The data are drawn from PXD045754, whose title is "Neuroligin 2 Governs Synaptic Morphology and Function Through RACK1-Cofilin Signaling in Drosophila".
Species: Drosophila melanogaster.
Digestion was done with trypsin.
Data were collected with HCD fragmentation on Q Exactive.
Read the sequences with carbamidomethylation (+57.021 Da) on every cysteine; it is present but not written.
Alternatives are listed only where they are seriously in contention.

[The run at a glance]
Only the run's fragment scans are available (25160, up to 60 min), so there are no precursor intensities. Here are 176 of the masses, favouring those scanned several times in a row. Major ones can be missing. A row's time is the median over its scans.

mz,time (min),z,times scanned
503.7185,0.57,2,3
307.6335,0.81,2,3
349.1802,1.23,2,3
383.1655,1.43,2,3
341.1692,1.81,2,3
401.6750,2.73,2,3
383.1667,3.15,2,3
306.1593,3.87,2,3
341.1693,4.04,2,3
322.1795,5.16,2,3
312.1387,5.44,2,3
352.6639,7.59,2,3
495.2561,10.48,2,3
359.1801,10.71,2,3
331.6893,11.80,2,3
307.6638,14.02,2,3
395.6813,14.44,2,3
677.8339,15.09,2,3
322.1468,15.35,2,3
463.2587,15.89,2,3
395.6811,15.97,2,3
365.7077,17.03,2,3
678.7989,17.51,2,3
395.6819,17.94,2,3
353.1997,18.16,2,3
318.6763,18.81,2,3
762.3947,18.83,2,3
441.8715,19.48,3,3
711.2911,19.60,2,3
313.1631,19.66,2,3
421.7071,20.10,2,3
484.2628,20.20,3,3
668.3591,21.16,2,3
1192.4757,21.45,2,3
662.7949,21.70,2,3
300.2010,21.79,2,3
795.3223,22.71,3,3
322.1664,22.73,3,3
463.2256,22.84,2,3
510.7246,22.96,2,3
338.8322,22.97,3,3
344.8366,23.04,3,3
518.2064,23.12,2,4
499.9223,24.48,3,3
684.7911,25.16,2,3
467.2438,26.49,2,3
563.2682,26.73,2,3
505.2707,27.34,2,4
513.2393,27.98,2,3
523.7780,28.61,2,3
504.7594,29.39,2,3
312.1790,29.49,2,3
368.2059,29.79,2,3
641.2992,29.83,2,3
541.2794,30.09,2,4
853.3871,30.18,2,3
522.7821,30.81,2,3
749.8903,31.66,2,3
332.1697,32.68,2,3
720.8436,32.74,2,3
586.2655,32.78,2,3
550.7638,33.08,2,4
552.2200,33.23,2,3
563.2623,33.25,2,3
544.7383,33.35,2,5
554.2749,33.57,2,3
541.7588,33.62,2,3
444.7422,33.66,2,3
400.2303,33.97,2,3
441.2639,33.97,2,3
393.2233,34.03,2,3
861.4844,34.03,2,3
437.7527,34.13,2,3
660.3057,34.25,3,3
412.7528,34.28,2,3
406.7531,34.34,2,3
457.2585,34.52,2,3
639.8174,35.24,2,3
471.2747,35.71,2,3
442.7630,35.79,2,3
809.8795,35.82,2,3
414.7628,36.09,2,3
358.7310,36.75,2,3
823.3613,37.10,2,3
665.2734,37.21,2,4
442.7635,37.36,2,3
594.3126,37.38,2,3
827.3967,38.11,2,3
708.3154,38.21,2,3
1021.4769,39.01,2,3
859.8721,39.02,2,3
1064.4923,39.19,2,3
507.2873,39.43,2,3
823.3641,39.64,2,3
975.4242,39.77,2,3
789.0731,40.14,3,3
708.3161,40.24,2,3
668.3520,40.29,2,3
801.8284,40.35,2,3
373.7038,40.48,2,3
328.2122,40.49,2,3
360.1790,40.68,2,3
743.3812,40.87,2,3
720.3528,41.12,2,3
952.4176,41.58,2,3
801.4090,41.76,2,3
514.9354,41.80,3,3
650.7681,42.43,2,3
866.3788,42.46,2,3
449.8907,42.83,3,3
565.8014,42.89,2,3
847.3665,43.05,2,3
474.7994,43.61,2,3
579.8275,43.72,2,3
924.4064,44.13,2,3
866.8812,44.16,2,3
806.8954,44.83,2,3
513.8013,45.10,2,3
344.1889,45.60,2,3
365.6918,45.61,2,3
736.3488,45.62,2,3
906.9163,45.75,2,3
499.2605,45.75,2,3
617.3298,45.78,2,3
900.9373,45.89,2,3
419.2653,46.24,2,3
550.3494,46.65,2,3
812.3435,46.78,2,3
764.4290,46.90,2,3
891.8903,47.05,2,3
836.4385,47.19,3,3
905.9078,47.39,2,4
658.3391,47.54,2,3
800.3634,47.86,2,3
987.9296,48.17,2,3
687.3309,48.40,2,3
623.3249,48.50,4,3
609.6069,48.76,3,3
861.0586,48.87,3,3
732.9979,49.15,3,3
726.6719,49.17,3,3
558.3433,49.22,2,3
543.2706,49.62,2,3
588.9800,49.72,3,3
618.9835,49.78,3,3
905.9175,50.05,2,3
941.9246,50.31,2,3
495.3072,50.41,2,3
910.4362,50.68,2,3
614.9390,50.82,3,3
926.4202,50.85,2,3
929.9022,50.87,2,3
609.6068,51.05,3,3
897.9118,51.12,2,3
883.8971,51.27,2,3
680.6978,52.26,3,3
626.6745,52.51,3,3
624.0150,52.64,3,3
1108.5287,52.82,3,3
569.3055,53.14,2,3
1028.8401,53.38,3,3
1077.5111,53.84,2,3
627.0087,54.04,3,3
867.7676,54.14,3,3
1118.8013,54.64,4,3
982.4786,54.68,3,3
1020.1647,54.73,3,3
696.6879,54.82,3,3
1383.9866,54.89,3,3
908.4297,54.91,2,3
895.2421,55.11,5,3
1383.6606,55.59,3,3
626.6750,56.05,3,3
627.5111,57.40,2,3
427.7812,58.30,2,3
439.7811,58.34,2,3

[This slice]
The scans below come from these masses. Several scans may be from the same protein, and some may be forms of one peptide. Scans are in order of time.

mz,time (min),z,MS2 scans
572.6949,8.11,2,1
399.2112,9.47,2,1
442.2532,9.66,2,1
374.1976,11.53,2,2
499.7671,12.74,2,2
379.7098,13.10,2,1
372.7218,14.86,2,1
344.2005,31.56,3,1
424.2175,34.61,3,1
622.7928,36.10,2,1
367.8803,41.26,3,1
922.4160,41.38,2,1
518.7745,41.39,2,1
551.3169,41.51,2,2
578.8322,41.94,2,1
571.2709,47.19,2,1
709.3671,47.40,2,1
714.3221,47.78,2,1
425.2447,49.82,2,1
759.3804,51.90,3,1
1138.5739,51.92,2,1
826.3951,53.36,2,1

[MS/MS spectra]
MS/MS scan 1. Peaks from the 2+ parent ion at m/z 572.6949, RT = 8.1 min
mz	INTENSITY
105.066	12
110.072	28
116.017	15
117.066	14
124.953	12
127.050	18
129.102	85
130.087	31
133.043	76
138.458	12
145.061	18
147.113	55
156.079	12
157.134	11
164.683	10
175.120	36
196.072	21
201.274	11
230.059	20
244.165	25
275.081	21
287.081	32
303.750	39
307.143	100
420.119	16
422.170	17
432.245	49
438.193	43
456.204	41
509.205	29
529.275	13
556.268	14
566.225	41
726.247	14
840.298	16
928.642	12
Assignment: GSCNCGSDCK [99%]
Protein: Metallothionein-1 (MtnA, P04357)
Ions assigned:
y2 307.143
y1-18 129.102
immonium C(cam) 133.043
y1 147.113
y5 566.225
b3-18 287.081
y1-17 130.087
y4 509.205
b2-18 127.050
b2 145.061
y3 422.170
y7 840.298
int(CGSD) 420.119
a2 117.066
y6 726.247

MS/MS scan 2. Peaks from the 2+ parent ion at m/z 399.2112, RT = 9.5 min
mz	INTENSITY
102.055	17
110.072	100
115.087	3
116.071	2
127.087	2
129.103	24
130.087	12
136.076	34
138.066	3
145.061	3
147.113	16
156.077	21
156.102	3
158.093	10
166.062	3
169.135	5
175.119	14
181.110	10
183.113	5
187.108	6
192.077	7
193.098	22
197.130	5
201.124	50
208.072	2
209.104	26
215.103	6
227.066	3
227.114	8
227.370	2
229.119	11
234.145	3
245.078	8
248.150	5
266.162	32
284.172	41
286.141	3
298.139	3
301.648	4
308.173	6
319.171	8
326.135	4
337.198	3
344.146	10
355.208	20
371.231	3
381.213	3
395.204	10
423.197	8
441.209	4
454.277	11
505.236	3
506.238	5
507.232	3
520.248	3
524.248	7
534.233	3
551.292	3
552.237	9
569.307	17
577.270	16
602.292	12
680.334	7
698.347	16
Assignment: VEDVAHK [99%]
Protein: GH20802p (Dmel\CG2233, Q9W3L4)
Ions assigned:
immonium H 110.072
a2 201.124
y2 284.172
y2-18 266.162
int(AH) 209.104
y1-18 129.103
y3 355.208
y5 569.307
immonium E 102.055
y6 698.347
y1 147.113
y1-17 130.087
y4 454.277
b2 229.119
b3 344.146
int(AH-28) 181.110
int(ED) 245.078
int(DVAH) 423.197
y6-18 680.334
int(VAH) 308.173
int(DV-28) 187.108
int(DV) 215.103
b3-18 326.135
y5-18 551.292
int(DVA) 286.141
int(ED-18) 227.066
y3-18 337.198

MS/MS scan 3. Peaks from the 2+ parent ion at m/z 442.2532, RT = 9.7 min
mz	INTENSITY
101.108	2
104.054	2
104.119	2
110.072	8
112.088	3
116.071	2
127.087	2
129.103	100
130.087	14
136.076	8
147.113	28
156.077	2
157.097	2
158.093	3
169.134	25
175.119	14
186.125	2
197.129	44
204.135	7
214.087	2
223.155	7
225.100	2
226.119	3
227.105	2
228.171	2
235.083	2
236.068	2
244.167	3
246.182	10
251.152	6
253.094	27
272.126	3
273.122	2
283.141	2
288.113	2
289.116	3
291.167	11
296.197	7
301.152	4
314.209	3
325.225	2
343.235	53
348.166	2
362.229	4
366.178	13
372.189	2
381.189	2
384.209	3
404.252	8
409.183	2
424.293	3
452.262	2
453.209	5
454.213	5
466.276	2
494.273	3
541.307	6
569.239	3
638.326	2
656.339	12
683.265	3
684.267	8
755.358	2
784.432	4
Assignment: VKDHISGK [99%]
Protein: Glycerol-3-phosphate dehydrogenase (Gpo1, Q7K569)
Ions assigned:
y1-18 129.103
y1 147.113
y1-17 130.087
y6 656.339
y3 291.167
immonium H 110.072
y4 404.252
y2 204.135
y5 541.307
y7 784.432
y7-17^2 384.209
y2-18 186.125
y6-18 638.326
b2 228.171
immonium K 101.108

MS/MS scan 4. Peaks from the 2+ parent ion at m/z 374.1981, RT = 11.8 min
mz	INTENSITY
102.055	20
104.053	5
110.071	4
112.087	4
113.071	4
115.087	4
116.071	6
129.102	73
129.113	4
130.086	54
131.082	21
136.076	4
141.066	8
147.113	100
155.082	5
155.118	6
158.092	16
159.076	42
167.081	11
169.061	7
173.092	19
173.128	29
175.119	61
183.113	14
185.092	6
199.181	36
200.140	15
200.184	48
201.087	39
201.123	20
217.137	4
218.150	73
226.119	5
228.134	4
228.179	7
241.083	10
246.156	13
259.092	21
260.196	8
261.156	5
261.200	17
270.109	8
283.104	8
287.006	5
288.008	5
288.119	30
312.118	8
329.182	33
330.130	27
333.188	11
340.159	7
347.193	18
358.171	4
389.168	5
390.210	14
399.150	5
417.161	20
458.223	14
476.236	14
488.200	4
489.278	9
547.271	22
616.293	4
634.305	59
Assignment: ISAEEAK [98%]
Protein: Small ribosomal subunit protein eS4 (RpS4, P41042)
Ions assigned:
y1 147.113
y2 218.150
y1-18 129.102
y6 634.305
y1-17 130.086
y3-18 329.182
int(SAE) 288.119
a2 173.128
int(AEE) 330.130
y5 547.271
int(SAEE) 417.161
b2 201.123
immonium E 102.055
y3 347.193
y2-18 200.140
y4-18 458.223
y4 476.236
b2-18 183.113
int(SAE-18) 270.109
int(AEE-18) 312.118
y6-18 616.293

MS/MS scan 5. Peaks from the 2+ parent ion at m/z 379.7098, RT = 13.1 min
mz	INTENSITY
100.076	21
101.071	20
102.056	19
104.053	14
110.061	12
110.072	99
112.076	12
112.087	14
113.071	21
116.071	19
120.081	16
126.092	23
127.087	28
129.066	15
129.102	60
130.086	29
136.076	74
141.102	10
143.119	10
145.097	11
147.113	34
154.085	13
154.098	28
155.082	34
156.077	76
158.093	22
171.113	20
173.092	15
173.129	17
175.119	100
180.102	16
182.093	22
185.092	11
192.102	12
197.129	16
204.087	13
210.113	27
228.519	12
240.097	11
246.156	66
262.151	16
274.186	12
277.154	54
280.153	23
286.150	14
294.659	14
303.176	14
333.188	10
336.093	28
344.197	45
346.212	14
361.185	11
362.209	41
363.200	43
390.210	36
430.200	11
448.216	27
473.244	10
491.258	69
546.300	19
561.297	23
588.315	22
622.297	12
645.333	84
Assignment: IGPTSQR [95%]
Protein: RE43931p (Dmel\CG6055, Q9VM07)
Ions assigned:
y1 175.119
y6 645.333
y4 491.258
y3 390.210
y1-17 158.093
y5 588.315
immonium Q 101.071
b2 171.113
y2-17 286.150
immonium R-17 112.087
y5^2 294.659
y2 303.176
y4-18 473.244
a2 143.119

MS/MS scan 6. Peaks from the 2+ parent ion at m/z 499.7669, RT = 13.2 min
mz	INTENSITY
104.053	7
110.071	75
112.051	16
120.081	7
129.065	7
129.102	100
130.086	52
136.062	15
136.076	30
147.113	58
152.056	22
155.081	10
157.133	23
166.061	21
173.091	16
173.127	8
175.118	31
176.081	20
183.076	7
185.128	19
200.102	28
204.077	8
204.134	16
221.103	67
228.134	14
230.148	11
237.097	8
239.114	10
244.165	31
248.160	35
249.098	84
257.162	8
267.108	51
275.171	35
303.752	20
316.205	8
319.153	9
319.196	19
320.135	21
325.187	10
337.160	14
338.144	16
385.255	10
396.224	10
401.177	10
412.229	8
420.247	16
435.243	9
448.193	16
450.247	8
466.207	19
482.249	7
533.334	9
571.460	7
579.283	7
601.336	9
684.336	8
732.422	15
Assignment: EHAQLTATK [99%]
Protein: RE51958p (CG6045, Q86NS1)
Ions assigned:
y1-18 129.102
b2-18 249.098
immonium H 110.071
y1 147.113
y1-17 130.086
b2 267.108
y2 248.160
int(AQ) 200.102
b3-18 320.135
y3 319.196
b4 466.207
b4-18 448.193
y4 420.247
b3 338.144
int(TA) 173.091
y7 732.422
int(HAQ) 337.160
y2-18 230.148
int(TA-18) 155.081
a2 239.114
y5 533.334
y8^2 435.243
int(HAQL) 450.247
b5 579.283

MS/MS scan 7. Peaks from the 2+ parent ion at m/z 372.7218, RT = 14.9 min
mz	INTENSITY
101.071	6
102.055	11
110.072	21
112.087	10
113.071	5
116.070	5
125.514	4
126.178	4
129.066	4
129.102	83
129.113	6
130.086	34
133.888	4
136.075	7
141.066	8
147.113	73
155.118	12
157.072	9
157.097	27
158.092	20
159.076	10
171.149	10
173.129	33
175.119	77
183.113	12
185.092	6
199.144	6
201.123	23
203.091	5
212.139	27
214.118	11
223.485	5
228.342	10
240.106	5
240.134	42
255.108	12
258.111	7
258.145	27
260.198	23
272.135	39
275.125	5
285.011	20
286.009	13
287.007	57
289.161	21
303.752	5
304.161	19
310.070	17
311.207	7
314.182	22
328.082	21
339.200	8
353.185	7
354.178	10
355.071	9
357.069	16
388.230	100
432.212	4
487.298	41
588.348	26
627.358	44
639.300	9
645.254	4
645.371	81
Assignment: VGTVVNR [99%]
Protein: Small ribosomal subunit protein eS4 (RpS4, P41042)
Ions assigned:
y3 388.230
a2 129.102
y6 645.371
y1 175.119
y6-18 627.358
b3-18 240.134
y4 487.298
y2-17 272.135
int(TV-28) 173.129
b2 157.097
b3 258.145
y5 588.348
int(TV) 201.123
y6-18^2 314.182
y2 289.161
y1-17 158.092
int(TV-18) 183.113
int(VN) 214.118
int(VV-28) 171.149
int(GT) 159.076
immonium R-17 112.087
b4-18 339.200
int(GT-18) 141.066
int(VV) 199.144
immonium R 129.113

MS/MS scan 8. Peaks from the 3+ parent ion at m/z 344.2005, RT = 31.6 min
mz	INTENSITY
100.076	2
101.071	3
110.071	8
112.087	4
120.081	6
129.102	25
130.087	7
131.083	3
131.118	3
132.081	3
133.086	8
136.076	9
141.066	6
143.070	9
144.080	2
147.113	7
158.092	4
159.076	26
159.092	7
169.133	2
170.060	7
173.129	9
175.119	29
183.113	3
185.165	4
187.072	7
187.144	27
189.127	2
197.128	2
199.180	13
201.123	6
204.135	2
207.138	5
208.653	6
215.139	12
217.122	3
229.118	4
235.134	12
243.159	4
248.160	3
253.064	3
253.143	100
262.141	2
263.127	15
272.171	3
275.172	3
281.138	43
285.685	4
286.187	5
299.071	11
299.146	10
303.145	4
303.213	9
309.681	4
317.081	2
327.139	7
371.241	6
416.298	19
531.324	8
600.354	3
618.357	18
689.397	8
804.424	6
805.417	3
Assignment: LIDASDLKR [99%]
Protein: Probable 26S proteasome non-ATPase regulatory subunit 3 (Rpn3, P25161)
Ions assigned:
y1 175.119
y3 416.298
y5 618.357
a2 199.180
y2 303.213
y6 689.397
y4 531.324
y7 804.424
y3^2 208.653
y2-17 286.187
y1-17 158.092
y5^2 309.681
immonium R-17 112.087
y5-18 600.354

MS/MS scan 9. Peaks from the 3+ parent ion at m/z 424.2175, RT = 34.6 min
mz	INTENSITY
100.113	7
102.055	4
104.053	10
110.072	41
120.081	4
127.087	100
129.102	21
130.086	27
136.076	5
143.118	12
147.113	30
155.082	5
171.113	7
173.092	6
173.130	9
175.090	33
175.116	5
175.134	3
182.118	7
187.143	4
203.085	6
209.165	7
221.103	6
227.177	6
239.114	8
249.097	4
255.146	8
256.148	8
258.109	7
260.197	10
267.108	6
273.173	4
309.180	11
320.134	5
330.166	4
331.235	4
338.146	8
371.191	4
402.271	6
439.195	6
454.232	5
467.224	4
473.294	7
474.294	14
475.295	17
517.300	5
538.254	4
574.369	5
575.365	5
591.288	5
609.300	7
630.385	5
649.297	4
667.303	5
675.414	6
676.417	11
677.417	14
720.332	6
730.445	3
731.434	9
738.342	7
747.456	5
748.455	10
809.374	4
Assignment: AMAEHTIDAAIK [90%]
Protein: Glycerol-3-phosphate dehydrogenase (Gpo1, Q7K569)
Ions assigned:
immonium H 110.072
a2 175.090
y1 147.113
y1-17 130.086
y1-18 129.102
immonium M 104.053
y2 260.197
y7 731.434
int(AEH) 338.146
int(DAA) 258.109
y4 402.271
b2 203.085
int(AEHT) 439.195
y5 517.300
int(AEH-18) 320.134
y6 630.385
y3 331.235
int(HTID) 467.224
int(IDAA) 371.191
int(TID) 330.166
immonium E 102.055

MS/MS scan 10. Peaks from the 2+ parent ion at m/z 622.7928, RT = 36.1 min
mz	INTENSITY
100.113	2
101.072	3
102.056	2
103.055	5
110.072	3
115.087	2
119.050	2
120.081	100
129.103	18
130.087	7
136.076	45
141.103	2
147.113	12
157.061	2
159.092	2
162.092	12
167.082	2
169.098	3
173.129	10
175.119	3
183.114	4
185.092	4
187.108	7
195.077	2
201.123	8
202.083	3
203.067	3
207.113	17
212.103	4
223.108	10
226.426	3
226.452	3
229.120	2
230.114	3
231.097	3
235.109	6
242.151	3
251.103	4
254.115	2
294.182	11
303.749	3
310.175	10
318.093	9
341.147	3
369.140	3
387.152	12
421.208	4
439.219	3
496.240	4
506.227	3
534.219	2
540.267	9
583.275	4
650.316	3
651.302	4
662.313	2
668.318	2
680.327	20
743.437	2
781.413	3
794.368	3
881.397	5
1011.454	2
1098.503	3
Assignment: ISYSNPSSDFK [99%]
Protein: RE51958p (CG6045, Q86NS1)
Ions assigned:
immonium F 120.081
immonium Y 136.076
y6 680.327
y1-18 129.103
y1 147.113
int(PSSD) 387.152
y2 294.182
int(SY-28) 223.108
a2 173.129
b2 201.123
y1-17 130.087
y8 881.397
int(SY) 251.103
int(NP) 212.103
b2-18 183.114
y4 496.240
y5 583.275
int(PS) 185.092
int(SN) 202.083
int(SD) 203.067
y7 794.368
b6 662.313
int(PSSDF) 534.219
int(PS-18) 167.082

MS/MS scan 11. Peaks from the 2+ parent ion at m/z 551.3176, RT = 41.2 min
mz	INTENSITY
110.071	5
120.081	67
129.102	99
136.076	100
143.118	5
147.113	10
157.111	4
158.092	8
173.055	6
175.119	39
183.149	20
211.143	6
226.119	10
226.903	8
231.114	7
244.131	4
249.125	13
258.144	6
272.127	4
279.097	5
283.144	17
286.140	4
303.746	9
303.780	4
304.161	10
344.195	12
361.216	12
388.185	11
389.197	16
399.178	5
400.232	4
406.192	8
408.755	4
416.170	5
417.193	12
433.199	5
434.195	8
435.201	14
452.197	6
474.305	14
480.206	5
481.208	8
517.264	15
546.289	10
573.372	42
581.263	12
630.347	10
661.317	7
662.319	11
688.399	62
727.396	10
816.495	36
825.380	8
Assignment: DGIKDVISVR [99%]
Protein: GH20802p (Dmel\CG2233, Q9W3L4)
Ions assigned:
y6 688.399
y5 573.372
y1 175.119
y7 816.495
y4 474.305
y3 361.216
y3-17 344.195
y1-17 158.092
a3 258.144
b2 173.055
b3 286.140
y7^2 408.755

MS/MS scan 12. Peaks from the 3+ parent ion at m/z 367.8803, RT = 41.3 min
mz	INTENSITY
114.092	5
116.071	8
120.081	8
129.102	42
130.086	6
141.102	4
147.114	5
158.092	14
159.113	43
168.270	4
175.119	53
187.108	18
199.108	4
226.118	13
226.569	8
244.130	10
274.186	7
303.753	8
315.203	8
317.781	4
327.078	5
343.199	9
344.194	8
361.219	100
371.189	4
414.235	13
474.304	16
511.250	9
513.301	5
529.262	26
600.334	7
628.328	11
The same neutral mass as scan 11, in a different charge state and at about the same time. The peaks in common include that scan's y1, y3 and y4.
Assignment: DGIKDVISVR [99%]
Protein: GH20802p (Dmel\CG2233, Q9W3L4)
Ions assigned:
y3 361.219
y1 175.119
int(SV-28) 159.113
b5 529.262
int(SV) 187.108
y4 474.304
y1-17 158.092
b4 414.235
b6 628.328
int(KD) 244.130
b5-18 511.250
int(KDV) 343.199
y3-17 344.194
y2 274.186
a6 600.334
b4-17^2 199.108

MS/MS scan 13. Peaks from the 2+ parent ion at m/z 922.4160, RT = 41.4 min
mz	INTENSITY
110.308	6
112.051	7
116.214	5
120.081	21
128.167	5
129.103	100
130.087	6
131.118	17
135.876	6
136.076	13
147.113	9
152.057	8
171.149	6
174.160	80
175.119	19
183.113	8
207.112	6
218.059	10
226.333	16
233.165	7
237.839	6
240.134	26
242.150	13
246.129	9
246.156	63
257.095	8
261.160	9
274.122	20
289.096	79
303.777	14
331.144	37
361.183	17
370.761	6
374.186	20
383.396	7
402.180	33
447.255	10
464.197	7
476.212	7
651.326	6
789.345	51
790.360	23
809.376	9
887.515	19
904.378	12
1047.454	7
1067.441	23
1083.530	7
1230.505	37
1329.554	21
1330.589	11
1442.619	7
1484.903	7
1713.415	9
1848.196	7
Assignment: LCGAIVYYDGQQDDAR [99%]
Protein: Glycerol-3-phosphate dehydrogenase (Gpo1, Q7K569)
Ions assigned:
int(CGA) 289.096
y2 246.156
y7 789.345
b3 331.144
y10 1230.505
b4 402.180
y9 1067.441
b2 274.122
a4 374.186
y1 175.119
y3 361.183
int(GAI) 242.150
immonium Y 136.076
y8 904.378
a2 246.129
y4 476.212

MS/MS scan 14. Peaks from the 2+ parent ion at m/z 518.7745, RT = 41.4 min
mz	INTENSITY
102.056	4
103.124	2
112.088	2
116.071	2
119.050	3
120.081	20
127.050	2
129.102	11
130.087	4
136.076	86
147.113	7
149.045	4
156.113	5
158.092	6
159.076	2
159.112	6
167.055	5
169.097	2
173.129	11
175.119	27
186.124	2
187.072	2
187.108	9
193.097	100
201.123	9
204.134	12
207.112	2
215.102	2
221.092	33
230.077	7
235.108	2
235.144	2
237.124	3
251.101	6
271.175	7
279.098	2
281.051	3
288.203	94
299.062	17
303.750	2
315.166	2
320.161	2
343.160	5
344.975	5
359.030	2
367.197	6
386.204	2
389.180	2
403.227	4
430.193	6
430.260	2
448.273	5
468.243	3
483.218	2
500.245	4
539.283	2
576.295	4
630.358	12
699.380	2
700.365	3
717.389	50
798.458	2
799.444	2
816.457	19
Assignment: GYVSINDIR [99%]
Protein: Glycerol-3-phosphate dehydrogenase (Gpo1, Q7K569)
Ions assigned:
a2 193.097
y2 288.203
immonium Y 136.076
y6 717.389
b2 221.092
y1 175.119
y7 816.457
y5 630.358
int(SI-28) 173.129
int(VS) 187.108
int(SI) 201.123
y2-17 271.175
int(ND) 230.077
y1-17 158.092
int(SIND) 430.193
int(VS-28) 159.112
int(IND) 343.160
y4-17 500.245
y3 403.227
y6-17 700.365
int(SIN) 315.166
b3 320.161
y3-17 386.204
b4-18 389.180
immonium R-17 112.088
int(VS-18) 169.097
y6-18 699.380

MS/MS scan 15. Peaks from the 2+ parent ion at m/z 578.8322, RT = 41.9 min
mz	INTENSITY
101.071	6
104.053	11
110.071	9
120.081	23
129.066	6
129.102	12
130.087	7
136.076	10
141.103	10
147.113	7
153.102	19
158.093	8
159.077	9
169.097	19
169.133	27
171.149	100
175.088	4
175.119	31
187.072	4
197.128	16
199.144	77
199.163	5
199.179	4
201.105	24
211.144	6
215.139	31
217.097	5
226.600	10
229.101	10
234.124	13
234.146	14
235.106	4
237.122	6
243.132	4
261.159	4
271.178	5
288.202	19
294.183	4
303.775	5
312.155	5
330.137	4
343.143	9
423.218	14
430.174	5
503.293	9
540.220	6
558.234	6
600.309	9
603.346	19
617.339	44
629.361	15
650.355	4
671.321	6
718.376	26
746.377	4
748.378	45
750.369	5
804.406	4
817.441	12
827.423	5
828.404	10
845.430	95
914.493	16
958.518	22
Assignment: VVLPMNSQIR [90%]
Protein: Cytochrome c oxidase subunit 2 (mt:CoII, P00408)
Ions assigned:
a2 171.149
y7 845.430
b2 199.144
y6 748.378
y5 617.339
y1 175.119
int(PM-28) 201.105
y8 958.518
y2 288.202
y7^2 423.218
immonium M 104.053
y7-17 828.404
int(PM) 229.101
y4 503.293
int(PMN) 343.143
y5-17 600.309
y1-17 158.093
int(PMNSQI) 671.321
immonium Q 101.071
int(PMNSQ) 558.234
int(LP) 211.144
y2-17 271.178
y7-18 827.423
int(PMNS) 430.174

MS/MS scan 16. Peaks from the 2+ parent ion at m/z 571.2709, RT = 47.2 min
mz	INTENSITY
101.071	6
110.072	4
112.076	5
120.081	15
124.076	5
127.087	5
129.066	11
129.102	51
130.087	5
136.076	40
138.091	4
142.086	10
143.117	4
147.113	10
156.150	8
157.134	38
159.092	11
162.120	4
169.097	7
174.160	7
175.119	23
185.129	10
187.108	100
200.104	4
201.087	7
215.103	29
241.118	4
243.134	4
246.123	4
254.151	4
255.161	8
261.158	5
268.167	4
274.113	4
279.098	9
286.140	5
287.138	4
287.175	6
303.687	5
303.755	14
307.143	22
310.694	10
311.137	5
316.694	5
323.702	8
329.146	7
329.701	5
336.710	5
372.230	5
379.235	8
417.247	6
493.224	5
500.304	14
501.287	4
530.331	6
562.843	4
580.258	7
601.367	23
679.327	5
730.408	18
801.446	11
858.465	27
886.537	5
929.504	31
Assignment: AIYDVSWCK [90%]
Protein: Probable cytosolic iron-sulfur protein assembly protein Ciao1 (Ciao1, Q7K1Y4)
Ions assigned:
y1-18 129.102
immonium Y 136.076
a2 157.134
y2 307.143
immonium W 159.092
y1 147.113
b2 185.129
y4 580.258
y3 493.224
y5 679.327
y1-17 130.087

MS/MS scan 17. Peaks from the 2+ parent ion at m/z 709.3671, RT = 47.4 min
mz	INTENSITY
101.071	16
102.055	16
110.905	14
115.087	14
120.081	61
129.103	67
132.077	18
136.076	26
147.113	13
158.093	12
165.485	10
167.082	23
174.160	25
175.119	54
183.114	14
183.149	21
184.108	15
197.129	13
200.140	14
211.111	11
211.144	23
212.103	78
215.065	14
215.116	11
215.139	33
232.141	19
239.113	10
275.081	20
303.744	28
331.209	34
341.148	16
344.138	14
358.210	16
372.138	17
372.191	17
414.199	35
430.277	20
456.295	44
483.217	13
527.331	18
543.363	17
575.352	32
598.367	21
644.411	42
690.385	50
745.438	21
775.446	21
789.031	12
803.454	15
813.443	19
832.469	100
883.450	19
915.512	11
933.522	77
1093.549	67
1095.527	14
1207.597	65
Assignment: LPNCTGMTLVVGR [99%]
Protein: GH20802p (Dmel\CG2233, Q9W3L4)
Ions assigned:
y8 832.469
y9 933.522
y10 1093.549
y11 1207.597
y1 175.119
y6 644.411
y3 331.209
b2 211.144
y7 775.446
a2 183.149
y4 430.277
y2 232.141
y5 543.363
y1-17 158.093
y9-18 915.512
y2-17 215.116

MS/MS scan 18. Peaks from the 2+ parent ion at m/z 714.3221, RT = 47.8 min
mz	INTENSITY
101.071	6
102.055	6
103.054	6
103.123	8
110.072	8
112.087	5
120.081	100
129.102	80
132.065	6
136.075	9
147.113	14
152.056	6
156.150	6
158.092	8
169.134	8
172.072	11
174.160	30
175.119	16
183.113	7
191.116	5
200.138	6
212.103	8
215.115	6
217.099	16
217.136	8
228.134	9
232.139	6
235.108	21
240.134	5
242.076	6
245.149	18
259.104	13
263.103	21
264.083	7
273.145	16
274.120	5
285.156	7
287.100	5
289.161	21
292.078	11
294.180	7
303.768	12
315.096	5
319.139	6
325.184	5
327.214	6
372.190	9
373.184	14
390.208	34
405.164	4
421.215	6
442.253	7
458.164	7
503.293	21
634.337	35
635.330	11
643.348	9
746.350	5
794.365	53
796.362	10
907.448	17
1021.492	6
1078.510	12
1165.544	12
Assignment: FDSGNLCMITGGR [99%]
Protein: Small ribosomal subunit protein eS4 (RpS4, P41042)
Ions assigned:
immonium F 120.081
y7 794.365
y6 634.337
y4 390.208
y5 503.293
b2 263.103
y3 289.161
a2 235.108
y8 907.448
y1 175.119
y4-17 373.184
int(SGN) 259.104
y11 1165.544
y10 1078.510
int(CM) 292.078
int(GN) 172.072
int(SGNL) 372.190
int(NL) 228.134
y1-17 158.092
int(GNL) 285.156
int(CM-28) 264.083
int(NL-28) 200.138
y9 1021.492
y2-17 215.115
y2 232.139
int(LC) 274.120
immonium R-17 112.087
int(LCM) 405.164

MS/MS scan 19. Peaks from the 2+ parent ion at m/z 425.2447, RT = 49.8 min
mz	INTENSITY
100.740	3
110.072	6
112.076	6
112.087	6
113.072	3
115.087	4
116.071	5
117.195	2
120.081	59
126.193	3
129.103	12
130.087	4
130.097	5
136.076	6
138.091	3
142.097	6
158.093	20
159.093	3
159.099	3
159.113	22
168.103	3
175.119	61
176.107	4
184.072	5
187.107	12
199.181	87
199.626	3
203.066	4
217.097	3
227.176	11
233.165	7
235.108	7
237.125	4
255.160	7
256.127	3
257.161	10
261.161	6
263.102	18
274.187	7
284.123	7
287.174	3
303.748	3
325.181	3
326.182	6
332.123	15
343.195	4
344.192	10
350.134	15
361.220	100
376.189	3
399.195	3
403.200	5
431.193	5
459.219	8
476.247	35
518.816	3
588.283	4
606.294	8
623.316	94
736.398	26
Assignment: LLFDSVR [99%]
Protein: GH20802p (Dmel\CG2233, Q9W3L4)
Ions assigned:
y3 361.220
y5 623.316
a2 199.181
y1 175.119
immonium F 120.081
y4 476.247
y6 736.398
int(SV-28) 159.113
y1-17 158.093
int(FD) 263.102
int(FDS) 350.134
int(FDS-18) 332.123
int(SV) 187.107
b2 227.176
y3-17 344.192
y2-17 257.161
y4-17 459.219
y5-17 606.294
y2 274.187
int(FD-28) 235.108
int(LF-28) 233.165
immonium R-17 112.087
int(LF) 261.161
int(DS) 203.066
int(LFD) 376.189

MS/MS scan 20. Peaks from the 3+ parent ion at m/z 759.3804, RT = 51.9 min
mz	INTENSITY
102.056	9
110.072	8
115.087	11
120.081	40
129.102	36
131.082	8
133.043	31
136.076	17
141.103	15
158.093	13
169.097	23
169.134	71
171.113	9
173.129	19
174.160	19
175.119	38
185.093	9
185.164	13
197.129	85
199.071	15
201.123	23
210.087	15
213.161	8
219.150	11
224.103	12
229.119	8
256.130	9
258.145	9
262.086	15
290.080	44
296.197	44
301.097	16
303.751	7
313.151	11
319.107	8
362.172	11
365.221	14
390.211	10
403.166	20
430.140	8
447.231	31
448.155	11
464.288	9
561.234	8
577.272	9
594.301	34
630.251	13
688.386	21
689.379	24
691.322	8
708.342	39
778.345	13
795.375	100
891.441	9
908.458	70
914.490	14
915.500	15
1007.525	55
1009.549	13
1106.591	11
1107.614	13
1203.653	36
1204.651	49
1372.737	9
Assignment: GTCELSIGSPAPVVISNFGSQR [99%]
Protein: GH20802p (Dmel\CG2233, Q9W3L4)
Ions assigned:
y7 795.375
int(PV) 197.129
int(PV-28) 169.134
y8 908.458
y9 1007.525
y11 M+1 1204.651
int(PVV) 296.197
int(CE) 290.080
immonium F 120.081
y6 708.342
y1 175.119
y11 1203.653
y5 594.301
immonium C(cam) 133.043
y4 447.231
int(PA) 169.097
int(LS) 201.123
int(CEL) 403.166
int(LS-28) 173.129
b3-18 301.097
int(TC) 262.086
int(PA-28) 141.103
int(PAPV) 365.221
int(VI-28) 185.164
b6-18 630.251
y7-17 778.345
y1-17 158.093
y10 1106.591
b4 448.155
int(GSPA) 313.151
y3 390.211
int(PAPVV) 464.288
int(IG) 171.113
int(SIG) 258.145
int(SPA) 256.130
y5-17 577.272
int(SP) 185.093
immonium E 102.056
y6-17 691.322
a2 131.082
b4-18 430.140
b3 319.107
b5 561.234
int(VI) 213.161

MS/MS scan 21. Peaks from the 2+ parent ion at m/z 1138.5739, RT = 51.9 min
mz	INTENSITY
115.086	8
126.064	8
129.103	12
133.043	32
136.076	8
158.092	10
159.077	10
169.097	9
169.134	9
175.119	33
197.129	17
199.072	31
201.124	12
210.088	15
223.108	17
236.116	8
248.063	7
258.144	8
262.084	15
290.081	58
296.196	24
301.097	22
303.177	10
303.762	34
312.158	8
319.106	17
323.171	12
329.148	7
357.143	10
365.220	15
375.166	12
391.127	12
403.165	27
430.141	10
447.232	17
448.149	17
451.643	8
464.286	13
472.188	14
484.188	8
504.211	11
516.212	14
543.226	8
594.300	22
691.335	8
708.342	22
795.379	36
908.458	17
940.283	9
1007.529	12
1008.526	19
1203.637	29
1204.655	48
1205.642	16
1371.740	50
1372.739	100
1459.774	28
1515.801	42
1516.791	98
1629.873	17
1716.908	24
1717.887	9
The same neutral mass as scan 20, at another charge and at about the same time. Shared peaks include scan 20's y1, y4, y5, y6, y7, y8, y9 and y11.
Assignment: GTCELSIGSPAPVVISNFGSQR [99%]
Protein: GH20802p (Dmel\CG2233, Q9W3L4)
Ions assigned:
y13 1371.740
y15 1515.801
y7 795.379
y1 175.119
immonium C(cam) 133.043
y11 1203.637
int(CEL) 403.165
int(PVV) 296.196
b3-18 301.097
y5 594.300
y6 708.342
y4 447.232
y8 908.458
b3 319.106
b4 448.149
int(PAPV) 365.220
int(PAPVV) 464.286
y9 1007.529
int(TCE) 391.127
int(TCEL) 504.211
y1-17 158.092
y2 303.177
b4-18 430.141
b2 159.077
int(SIG) 258.144
b5-18 543.226

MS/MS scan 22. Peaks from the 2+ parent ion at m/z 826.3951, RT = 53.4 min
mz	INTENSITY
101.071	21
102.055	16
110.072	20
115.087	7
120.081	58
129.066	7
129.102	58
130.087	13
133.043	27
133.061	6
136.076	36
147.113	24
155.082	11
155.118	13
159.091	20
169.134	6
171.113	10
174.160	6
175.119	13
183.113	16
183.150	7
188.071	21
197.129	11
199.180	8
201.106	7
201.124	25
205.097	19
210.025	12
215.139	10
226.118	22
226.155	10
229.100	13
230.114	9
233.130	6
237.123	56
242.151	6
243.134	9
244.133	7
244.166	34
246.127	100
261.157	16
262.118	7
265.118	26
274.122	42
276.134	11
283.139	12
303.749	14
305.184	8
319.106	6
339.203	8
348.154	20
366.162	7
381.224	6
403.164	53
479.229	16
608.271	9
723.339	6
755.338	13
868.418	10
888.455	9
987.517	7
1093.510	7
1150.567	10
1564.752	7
Assignment: CLEVGPQLFESMNK [99%]
Protein: GH20802p (Dmel\CG2233, Q9W3L4)
Ions assigned:
a2 246.127
y1-18 129.102
immonium F 120.081
b3 403.164
b2 274.122
a1 133.043
y1 147.113
immonium Q 101.071
immonium E 102.055
y4 479.229
y2 261.157
y1-17 130.087
y6 755.338
int(GPQ) 283.139
y7 868.418
y5 608.271
int(PQL) 339.203

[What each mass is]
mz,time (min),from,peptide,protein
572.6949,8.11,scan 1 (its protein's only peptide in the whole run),GSCNCGSDCK,MtnA (rests on one peptide)
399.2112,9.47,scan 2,VEDVAHK,GH20802p (Q9W3L4)
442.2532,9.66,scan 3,VKDHISGK,Gpo1
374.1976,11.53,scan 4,ISAEEAK,RpS4
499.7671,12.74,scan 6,EHAQLTATK,RE51958p (Q86NS1)
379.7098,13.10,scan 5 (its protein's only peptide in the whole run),IGPTSQR,RE43931p (Q9VM07) (rests on one peptide)
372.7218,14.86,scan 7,VGTVVNR,RpS4
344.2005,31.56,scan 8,LIDASDLKR,Rpn3
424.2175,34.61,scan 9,AMAEHTIDAAIK,Gpo1
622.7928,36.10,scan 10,ISYSNPSSDFK,RE51958p (Q86NS1)
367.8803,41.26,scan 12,DGIKDVISVR,GH20802p (Q9W3L4)
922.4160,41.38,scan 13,LCGAIVYYDGQQDDAR,Gpo1
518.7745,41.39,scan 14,GYVSINDIR,Gpo1
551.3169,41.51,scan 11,DGIKDVISVR,GH20802p (Q9W3L4)
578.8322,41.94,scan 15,VVLPMNSQIR,mt:CoII
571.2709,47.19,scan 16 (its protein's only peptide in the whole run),AIYDVSWCK,Ciao1 (rests on one peptide)
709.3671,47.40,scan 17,LPNCTGMTLVVGR,GH20802p (Q9W3L4)
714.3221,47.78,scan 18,FDSGNLCMITGGR,RpS4
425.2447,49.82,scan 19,LLFDSVR,GH20802p (Q9W3L4)
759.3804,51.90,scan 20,GTCELSIGSPAPVVISNFGSQR,GH20802p (Q9W3L4)
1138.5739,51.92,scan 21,GTCELSIGSPAPVVISNFGSQR,GH20802p (Q9W3L4)
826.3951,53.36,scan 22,CLEVGPQLFESMNK,GH20802p (Q9W3L4)

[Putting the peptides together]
- Scans 2, 11, 12, 17, 19, 20, 21 and 22: 6 peptides of GH20802p (Dmel\CG2233, Q9W3L4). These scans cover residues 23-51, 104-140 and 384-390 of its 414 residues.
- Scans 3, 9, 13 and 14: 4 peptides of Glycerol-3-phosphate dehydrogenase (Gpo1, Q7K569). These scans cover residues 206-221, 263-270, 435-446 and 635-643 of its 724 residues.
- Scans 4, 7 and 18: 3 peptides of Small ribosomal subunit protein eS4 (RpS4, P41042). These scans cover residues 114-120, 175-187 and 192-198 of its 261 residues.
- Scans 6 and 10: 2 peptides of RE51958p (CG6045, Q86NS1). These scans cover residues 31-39 and 644-654 of its 1254 residues.